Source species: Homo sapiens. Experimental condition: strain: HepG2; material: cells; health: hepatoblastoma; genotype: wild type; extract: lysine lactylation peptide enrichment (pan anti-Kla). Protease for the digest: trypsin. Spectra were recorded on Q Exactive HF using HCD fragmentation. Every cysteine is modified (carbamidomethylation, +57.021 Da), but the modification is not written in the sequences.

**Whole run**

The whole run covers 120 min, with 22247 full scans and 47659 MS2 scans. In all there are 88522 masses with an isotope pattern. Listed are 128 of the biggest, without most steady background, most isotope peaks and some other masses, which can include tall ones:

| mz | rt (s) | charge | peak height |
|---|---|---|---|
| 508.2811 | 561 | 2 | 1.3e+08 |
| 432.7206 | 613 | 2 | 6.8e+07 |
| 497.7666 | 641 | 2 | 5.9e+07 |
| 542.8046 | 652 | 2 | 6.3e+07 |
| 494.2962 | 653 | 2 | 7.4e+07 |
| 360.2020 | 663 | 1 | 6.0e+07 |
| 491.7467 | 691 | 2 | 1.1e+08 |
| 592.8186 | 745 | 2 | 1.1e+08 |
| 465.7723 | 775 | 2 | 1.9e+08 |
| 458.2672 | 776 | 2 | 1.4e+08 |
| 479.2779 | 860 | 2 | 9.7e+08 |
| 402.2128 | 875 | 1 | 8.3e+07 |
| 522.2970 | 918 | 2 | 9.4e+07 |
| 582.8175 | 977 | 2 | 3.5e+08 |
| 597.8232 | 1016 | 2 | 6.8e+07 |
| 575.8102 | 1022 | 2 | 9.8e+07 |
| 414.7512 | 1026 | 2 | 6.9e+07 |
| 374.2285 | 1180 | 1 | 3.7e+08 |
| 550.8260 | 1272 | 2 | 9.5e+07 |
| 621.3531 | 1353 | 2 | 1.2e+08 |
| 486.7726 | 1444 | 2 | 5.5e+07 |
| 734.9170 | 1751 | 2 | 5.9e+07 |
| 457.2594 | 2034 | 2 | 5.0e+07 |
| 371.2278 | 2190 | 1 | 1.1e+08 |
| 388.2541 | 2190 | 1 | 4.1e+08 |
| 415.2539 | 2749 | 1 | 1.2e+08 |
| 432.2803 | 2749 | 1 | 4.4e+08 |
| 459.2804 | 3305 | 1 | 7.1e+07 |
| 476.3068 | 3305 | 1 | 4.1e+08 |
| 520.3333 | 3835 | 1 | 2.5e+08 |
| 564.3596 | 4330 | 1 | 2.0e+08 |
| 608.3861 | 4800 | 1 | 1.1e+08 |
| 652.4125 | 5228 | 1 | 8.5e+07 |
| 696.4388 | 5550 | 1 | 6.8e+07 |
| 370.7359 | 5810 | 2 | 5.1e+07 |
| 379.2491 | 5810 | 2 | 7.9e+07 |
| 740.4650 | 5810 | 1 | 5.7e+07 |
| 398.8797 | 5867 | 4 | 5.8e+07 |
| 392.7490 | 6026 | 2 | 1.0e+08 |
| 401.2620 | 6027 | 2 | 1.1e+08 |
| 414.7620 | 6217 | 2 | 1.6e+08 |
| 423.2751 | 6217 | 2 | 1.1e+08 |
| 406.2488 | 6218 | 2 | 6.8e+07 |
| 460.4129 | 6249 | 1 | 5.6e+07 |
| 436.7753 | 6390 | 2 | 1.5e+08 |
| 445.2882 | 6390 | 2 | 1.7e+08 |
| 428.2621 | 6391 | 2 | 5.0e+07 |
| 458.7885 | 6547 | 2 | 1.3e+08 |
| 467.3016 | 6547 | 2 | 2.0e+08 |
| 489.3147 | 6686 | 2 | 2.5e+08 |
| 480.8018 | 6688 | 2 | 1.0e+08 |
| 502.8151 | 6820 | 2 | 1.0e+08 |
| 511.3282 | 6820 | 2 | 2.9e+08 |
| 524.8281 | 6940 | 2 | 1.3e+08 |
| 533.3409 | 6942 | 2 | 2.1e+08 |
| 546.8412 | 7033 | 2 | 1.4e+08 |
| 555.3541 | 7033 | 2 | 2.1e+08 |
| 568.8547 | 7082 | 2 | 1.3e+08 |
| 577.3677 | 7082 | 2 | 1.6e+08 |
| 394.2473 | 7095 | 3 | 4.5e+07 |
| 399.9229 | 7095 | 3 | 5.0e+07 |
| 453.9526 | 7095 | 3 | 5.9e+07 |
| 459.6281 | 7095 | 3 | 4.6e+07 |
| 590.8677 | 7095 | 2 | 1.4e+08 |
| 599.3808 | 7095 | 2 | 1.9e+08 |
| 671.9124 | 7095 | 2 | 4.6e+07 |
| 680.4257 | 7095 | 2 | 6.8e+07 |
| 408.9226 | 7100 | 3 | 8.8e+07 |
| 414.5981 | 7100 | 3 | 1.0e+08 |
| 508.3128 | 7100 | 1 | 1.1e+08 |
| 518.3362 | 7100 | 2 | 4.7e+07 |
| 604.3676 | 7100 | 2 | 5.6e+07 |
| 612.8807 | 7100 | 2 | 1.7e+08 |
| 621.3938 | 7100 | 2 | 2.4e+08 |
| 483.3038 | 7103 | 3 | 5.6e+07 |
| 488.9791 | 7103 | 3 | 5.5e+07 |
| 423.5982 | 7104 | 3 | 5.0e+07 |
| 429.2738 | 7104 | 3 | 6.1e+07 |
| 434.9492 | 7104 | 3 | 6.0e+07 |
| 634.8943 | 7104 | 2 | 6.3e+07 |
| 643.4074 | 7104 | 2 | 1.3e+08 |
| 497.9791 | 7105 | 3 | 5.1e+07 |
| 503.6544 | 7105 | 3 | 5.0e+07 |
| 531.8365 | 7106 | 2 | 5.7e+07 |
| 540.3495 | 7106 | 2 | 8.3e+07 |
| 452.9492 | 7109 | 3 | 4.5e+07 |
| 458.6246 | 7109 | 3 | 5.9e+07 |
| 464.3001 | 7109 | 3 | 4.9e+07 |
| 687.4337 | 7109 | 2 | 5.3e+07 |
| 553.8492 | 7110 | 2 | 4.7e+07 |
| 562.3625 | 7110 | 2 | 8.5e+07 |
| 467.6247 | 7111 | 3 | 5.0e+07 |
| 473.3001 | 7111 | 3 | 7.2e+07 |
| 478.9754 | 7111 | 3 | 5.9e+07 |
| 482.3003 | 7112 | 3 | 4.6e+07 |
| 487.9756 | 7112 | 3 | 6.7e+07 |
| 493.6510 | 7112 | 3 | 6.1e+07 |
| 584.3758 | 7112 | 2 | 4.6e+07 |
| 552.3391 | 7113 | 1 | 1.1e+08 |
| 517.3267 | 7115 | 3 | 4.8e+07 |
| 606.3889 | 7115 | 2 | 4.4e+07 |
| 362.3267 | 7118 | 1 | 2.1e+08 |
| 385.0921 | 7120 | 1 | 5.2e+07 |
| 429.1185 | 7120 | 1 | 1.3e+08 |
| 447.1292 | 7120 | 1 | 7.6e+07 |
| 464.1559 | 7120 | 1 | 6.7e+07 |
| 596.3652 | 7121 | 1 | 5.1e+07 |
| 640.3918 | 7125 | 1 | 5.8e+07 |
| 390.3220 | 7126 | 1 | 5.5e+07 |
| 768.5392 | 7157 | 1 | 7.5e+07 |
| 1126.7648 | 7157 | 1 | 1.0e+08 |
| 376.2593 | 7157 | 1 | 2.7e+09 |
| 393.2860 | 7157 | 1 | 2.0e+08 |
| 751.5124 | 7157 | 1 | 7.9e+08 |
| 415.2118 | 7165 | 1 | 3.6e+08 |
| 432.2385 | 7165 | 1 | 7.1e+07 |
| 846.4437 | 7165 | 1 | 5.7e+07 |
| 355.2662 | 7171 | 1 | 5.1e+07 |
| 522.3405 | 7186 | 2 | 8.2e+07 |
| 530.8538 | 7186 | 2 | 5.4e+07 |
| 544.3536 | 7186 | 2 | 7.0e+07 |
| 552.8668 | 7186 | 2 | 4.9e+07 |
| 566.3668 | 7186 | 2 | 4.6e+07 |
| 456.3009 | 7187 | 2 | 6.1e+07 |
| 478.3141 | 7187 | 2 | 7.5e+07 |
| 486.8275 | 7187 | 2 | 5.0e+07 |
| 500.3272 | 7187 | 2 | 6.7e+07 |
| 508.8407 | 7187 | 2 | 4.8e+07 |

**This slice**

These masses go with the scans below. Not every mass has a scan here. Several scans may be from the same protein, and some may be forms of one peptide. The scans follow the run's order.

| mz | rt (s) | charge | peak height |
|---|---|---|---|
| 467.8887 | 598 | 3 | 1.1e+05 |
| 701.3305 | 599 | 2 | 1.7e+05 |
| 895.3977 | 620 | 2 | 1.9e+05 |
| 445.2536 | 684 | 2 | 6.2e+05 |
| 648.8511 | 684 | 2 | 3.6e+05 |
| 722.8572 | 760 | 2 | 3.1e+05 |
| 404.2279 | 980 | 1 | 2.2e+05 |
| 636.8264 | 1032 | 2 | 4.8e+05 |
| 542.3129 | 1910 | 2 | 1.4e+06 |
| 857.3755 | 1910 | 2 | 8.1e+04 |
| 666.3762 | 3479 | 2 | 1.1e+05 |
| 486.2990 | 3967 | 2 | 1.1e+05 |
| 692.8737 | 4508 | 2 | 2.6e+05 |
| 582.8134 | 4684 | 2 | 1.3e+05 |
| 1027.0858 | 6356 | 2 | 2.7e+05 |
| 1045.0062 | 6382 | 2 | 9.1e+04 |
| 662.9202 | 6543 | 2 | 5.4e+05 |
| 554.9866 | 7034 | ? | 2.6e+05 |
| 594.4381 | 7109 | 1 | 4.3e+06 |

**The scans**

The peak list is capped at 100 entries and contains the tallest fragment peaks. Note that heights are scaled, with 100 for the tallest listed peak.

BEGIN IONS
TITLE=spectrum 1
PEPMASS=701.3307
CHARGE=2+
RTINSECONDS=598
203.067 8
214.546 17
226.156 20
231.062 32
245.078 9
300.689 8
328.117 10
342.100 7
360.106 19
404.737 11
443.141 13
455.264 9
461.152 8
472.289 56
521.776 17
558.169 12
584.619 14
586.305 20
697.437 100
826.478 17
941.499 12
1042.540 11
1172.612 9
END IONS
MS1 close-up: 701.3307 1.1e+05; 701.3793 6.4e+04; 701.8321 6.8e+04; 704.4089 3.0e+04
Candidate peptides:
- DDETDEPKPK(lac)R [90%]
Identified fragments:
  203.067 a_2
  226.156 int PK
  231.062 b_2
  245.078 int DE
  342.100 b_3-H2O
  360.106 b_3
  404.737 y_6-H2O++
  443.141 b_4-H2O
  455.264 y_3-NH3
  461.152 b_4
  472.289 y_3
  521.776 y_8++
  558.169 b_5-H2O
  586.305 y_9++
  697.437 y_5
  826.478 y_6
  941.499 y_7
  1042.540 y_8

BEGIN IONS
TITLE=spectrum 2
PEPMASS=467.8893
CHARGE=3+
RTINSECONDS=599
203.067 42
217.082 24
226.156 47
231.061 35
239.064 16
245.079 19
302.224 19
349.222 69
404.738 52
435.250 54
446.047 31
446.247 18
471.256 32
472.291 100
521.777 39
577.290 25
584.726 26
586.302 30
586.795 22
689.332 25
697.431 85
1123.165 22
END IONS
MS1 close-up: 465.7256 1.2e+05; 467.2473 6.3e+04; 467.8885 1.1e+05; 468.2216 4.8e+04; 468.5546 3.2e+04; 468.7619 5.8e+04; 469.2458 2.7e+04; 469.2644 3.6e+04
The same neutral mass as scan 1, in a different charge state and at about the same time. Shared peaks include that scan's b_2, y_3, y_5, y_8++ and y_9++.
Candidate peptides:
- DDETDEPKPK(lac)R [85%]
- something unlisted [15%]
Identified fragments:
  203.067 a_2
  217.082 int TD
  226.156 int PK
  231.061 b_2
  245.079 int DE
  349.222 y_5++
  404.738 y_6-H2O++
  471.256 y_7++
  472.291 y_3
  521.777 y_8++
  577.290 y_9-H2O++
  586.302 y_9++
  697.431 y_5

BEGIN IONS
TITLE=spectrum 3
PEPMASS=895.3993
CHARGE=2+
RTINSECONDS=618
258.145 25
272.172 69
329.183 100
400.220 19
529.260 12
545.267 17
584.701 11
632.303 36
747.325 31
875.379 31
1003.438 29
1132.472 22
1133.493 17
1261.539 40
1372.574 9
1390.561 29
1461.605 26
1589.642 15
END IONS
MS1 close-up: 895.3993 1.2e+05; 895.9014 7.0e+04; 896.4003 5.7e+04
Candidate peptides:
- K(lac)GAAEEEQQDSGSEPR [90%]
Identified fragments:
  258.145 b_2
  272.172 y_2
  329.183 b_3
  400.220 b_4
  529.260 b_5
  545.267 y_5
  632.303 y_6
  747.325 y_7
  875.379 y_8
  1003.438 y_9
  1132.472 y_10
  1261.539 y_11
  1372.574 b_13-NH3
  1390.561 y_12
  1461.605 y_13
  1589.642 y_15

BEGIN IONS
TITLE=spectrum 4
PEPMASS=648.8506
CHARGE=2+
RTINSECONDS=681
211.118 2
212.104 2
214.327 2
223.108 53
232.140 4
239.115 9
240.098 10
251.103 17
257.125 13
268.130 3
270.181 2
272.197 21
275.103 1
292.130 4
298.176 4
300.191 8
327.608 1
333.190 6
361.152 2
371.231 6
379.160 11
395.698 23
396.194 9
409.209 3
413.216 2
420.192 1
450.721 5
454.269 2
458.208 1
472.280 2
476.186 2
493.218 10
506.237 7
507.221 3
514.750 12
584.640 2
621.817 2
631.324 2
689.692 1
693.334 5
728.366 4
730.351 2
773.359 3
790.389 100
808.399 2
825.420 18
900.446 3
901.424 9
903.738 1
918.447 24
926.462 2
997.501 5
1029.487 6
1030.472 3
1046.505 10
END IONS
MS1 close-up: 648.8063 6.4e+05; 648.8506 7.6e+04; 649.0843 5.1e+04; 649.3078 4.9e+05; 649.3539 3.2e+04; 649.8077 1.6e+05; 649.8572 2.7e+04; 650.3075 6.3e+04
Candidate peptides:
- K(lac)VATPPNQNQK [75%]
- something unlisted [25%]
Identified fragments:
  272.197 a_2
  300.191 b_2
  371.231 b_3
  413.216 y_7++
  454.269 b_4-H2O
  472.280 b_4
  631.324 y_5
  728.366 y_6
  808.399 y_7-NH3
  825.420 y_7
  926.462 y_8
  997.501 y_9

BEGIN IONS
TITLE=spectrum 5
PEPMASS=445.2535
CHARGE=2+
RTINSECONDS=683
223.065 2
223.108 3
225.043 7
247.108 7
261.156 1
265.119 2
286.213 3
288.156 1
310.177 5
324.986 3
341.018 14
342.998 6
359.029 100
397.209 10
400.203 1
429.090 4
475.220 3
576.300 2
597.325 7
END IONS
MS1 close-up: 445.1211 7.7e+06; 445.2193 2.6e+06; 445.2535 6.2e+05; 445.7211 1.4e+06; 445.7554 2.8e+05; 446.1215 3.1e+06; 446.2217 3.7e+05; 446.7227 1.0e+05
Candidate peptides:
- K(lac)LSEVNK [40%]
- something unlisted [60%]
Identified fragments:
  261.156 y_2
  286.213 a_2
  576.300 y_5

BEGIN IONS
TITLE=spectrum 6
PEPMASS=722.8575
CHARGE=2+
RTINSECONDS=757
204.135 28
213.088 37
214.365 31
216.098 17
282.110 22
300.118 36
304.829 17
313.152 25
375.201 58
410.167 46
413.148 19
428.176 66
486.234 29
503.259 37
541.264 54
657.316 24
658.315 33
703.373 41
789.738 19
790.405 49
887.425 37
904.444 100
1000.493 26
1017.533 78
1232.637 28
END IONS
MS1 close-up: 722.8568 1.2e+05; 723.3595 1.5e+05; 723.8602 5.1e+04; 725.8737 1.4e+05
Candidate peptides:
- DPSQLNSK(lac)QGNGK [90%]
Identified fragments:
  204.135 y_2
  213.088 b_2
  216.098 int SQ
  282.110 b_3-H2O
  300.118 b_3
  313.152 int PSQ
  375.201 y_4
  410.167 b_4-H2O
  428.176 b_4
  486.234 y_5-NH3
  503.259 y_5
  541.264 b_5
  703.373 y_6
  790.405 y_7
  887.425 y_8-NH3
  904.444 y_8
  1000.493 y_9-NH3
  1017.533 y_9
  1232.637 y_11

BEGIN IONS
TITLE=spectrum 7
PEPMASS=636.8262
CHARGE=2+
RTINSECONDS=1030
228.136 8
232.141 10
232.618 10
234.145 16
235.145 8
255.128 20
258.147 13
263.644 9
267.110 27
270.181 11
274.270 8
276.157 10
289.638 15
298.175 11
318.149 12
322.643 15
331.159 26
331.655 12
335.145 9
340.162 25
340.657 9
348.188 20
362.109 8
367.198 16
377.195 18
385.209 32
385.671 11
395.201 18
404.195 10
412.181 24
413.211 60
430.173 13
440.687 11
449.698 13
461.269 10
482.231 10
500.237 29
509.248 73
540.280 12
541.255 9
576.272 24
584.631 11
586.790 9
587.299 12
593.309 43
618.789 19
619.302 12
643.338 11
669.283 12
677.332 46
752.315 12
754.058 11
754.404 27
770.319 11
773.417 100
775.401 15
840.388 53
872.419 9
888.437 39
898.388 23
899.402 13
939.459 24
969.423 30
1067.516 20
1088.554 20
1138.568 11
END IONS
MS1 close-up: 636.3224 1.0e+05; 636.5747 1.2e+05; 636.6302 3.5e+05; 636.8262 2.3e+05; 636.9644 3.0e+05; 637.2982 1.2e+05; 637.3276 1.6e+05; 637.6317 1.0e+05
Candidate peptides:
- SPK(lac)DPSQLNSK [90%]
Identified fragments:
  234.145 y_2
  331.159 y_3-NH3
  348.188 y_3
  367.198 b_3-H2O
  385.209 b_3
  461.269 y_4
  482.231 b_4-H2O
  500.237 b_4
  540.280 int PSQLN
  593.309 y_10++
  773.417 y_7
  888.437 y_8
  1088.554 y_9

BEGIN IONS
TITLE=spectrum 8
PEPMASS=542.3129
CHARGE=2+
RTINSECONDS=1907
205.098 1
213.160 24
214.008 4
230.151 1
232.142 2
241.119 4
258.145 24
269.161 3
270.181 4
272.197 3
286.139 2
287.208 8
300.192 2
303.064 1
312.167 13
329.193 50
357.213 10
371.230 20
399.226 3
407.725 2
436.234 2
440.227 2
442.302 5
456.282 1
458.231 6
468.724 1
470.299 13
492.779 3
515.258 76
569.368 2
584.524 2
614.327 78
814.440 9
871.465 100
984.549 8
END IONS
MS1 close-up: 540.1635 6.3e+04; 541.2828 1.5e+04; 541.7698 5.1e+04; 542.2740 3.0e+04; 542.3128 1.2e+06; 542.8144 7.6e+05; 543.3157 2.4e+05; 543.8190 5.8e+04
Candidate peptides:
- VLGK(lac)VGEPGR [90%]
Identified fragments:
  213.160 b_2
  230.151 int GK(lac)-CO
  232.142 y_2
  258.145 int GK(lac)
  270.181 b_3
  272.197 int K(lac)V-CO
  286.139 int VGE
  300.192 int K(lac)V
  312.167 y_3-NH3
  329.193 y_3
  357.213 int GK(lac)V
  371.230 int LGK(lac)
  407.725 y_7++
  436.234 y_8++
  440.227 y_4-H2O
  442.302 a_4
  458.231 y_4
  470.299 b_4
  492.779 y_9++
  515.258 y_5
  569.368 b_5
  614.327 y_6
  814.440 y_7
  871.465 y_8
  984.549 y_9

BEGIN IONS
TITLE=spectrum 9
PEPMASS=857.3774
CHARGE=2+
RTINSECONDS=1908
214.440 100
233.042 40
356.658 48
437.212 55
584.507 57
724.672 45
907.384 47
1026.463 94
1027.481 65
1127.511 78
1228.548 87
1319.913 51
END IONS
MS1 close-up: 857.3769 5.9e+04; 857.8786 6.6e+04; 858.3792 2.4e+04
Candidate peptides:
- SDGPETTTQCK(lac)FDR [40%]
- something unlisted [60%]
Identified fragments:
  437.212 y_3
  1026.463 y_7
  1127.511 y_8
  1228.548 y_9

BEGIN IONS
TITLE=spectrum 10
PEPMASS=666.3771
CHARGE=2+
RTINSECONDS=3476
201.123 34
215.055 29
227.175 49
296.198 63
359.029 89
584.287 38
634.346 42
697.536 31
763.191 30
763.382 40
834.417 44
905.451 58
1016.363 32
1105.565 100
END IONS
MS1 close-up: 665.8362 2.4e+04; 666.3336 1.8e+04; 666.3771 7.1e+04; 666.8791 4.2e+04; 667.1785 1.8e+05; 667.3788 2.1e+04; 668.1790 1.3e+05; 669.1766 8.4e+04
Candidate peptides:
- ILSLAAEK(lac)TADK [40%]
- something unlisted [60%]
Identified fragments:
  201.123 int LS
  227.175 b_2
  296.198 b_3-H2O
  634.346 y_5
  763.382 y_6
  834.417 y_7
  905.451 y_8
  1105.565 y_10

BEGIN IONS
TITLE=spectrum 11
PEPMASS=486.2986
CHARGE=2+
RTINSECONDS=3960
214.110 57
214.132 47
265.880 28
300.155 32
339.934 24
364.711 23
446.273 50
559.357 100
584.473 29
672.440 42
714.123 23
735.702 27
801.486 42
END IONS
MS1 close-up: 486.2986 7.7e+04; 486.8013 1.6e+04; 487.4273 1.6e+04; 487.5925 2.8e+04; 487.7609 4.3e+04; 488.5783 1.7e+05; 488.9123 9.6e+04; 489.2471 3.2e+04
Candidate peptides:
- GLEILAK(lac)R [85%]
- something unlisted [15%]
Identified fragments:
  300.155 b_3
  446.273 y_3
  559.357 y_4
  672.440 y_5
  801.486 y_6

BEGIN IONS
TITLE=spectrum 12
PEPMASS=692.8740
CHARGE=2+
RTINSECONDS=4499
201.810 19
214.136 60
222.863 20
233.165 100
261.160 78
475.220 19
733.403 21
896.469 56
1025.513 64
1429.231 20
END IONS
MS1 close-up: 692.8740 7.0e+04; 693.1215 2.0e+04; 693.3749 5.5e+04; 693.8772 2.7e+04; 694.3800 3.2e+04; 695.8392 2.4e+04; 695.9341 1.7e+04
Candidate peptides:
- FLVEYK(lac)SAVEK [35%]
- something unlisted [65%]
Identified fragments:
  233.165 a_2
  261.160 b_2
  733.403 y_6
  896.469 y_7
  1025.513 y_8

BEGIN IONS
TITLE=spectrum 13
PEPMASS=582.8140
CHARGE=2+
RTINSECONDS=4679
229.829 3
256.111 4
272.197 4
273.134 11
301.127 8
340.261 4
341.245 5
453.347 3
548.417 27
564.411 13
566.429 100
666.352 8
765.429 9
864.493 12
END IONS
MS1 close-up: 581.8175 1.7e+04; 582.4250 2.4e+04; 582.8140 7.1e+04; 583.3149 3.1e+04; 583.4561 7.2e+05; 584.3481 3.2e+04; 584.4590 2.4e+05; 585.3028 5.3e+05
Candidate peptides:
- NWVVSK(lac)FGR [35%]
- something unlisted [65%]
Identified fragments:
  273.134 a_2
  301.127 b_2
  666.352 y_5
  765.429 y_6
  864.493 y_7

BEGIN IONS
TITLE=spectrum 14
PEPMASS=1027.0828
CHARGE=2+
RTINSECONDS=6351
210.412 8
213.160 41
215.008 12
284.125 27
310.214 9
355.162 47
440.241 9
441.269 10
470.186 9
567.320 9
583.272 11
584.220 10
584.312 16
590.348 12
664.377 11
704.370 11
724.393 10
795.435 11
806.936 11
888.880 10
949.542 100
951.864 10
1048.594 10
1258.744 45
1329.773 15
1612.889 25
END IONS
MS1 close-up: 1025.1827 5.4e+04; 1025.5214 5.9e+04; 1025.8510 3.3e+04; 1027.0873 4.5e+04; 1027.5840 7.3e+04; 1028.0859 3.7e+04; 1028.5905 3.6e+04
Candidate peptides:
- LVLDPGEAPLVPVYSGK(lac)VK [35%]
- something unlisted [65%]
Identified fragments:
  213.160 b_2
  284.125 int PGE
  310.214 int PLV
  355.162 int PGEA
  441.269 b_4
  590.348 y_5
  724.393 b_7
  795.435 b_8
  806.936 y_15++
  949.542 y_8
  1048.594 y_9
  1258.744 y_11
  1329.773 y_12
  1612.889 y_15

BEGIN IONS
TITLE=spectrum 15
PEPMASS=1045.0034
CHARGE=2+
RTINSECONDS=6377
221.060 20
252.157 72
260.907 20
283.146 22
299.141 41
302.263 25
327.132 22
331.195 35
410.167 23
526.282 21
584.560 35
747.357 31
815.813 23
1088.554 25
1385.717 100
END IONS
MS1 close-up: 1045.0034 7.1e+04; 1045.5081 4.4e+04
Candidate peptides:
- YYTEFPTVLDITAEDPSK [90%]
Identified fragments:
  299.141 a_2
  327.132 b_2
  331.195 y_3
  410.167 b_3-H2O
  747.357 y_7
  1088.554 y_10
  1385.717 y_13

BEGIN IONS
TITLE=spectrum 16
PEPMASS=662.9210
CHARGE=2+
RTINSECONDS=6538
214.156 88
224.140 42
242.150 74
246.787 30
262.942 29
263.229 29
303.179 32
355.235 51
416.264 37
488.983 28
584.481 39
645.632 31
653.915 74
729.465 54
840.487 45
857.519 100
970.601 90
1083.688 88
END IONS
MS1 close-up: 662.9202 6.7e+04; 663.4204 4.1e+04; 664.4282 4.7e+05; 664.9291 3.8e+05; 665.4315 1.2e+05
Candidate peptides:
- QLLLQK(lac)LLQR [90%]
Identified fragments:
  214.156 a_2
  224.140 b_2-H2O
  242.150 b_2
  303.179 y_2
  355.235 b_3
  416.264 y_3
  653.915 precursor-H2O++
  729.465 y_5
  840.487 y_6-NH3
  857.519 y_6
  970.601 y_7
  1083.688 y_8

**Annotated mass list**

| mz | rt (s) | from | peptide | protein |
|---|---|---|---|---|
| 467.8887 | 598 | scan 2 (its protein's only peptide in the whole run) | DDETDEPKPK(lac)R | CCAR1 (rests on one peptide) |
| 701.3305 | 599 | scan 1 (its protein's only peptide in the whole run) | DDETDEPKPK(lac)R | CCAR1 (rests on one peptide) |
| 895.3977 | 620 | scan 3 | K(lac)GAAEEEQQDSGSEPR | DDX41 |
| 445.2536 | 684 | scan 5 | K(lac)LSEVNK (only a guess) | NFATC2IP, if the peptide is right |
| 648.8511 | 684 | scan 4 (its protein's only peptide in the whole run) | K(lac)VATPPNQNQK (uncertain) | TMEM214, if the peptide is right (rests on one peptide) |
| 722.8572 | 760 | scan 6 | DPSQLNSK(lac)QGNGK | THUMPD1 |
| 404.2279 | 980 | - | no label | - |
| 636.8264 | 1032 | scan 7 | SPK(lac)DPSQLNSK | THUMPD1 |
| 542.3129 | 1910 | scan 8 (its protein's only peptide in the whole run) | VLGK(lac)VGEPGR | TSSC4 (rests on one peptide) |
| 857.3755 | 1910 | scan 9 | SDGPETTTQCK(lac)FDR (only a guess) | NOL8, if the peptide is right |
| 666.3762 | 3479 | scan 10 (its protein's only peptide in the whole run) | ILSLAAEK(lac)TADK (only a guess) | FANCI, if the peptide is right (rests on one peptide) |
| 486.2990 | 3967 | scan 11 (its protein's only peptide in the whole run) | GLEILAK(lac)R | NUB1 (rests on one peptide) |
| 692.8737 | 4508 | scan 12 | FLVEYK(lac)SAVEK (only a guess) | HAT1, if the peptide is right |
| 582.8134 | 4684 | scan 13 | NWVVSK(lac)FGR (only a guess) | NOL8, if the peptide is right |
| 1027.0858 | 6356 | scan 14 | LVLDPGEAPLVPVYSGK(lac)VK (only a guess) | NFATC2IP, if the peptide is right |
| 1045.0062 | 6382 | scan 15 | YYTEFPTVLDITAEDPSK | HAT1 |
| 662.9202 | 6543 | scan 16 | QLLLQK(lac)LLQR | DDX41 |
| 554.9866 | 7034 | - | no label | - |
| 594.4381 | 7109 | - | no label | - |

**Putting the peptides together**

- Scans 3 and 16: 2 peptides of Probable ATP-dependent RNA helicase DDX41 (DDX41, Q9UJV9). These scans cover residues 44-53 and 56-71 of its 622 residues.
- Scans 6 and 7: 2 peptides of THUMP domain-containing protein 1 (THUMPD1, Q9NXG2). These scans cover residues 270-285 of its 353 residues.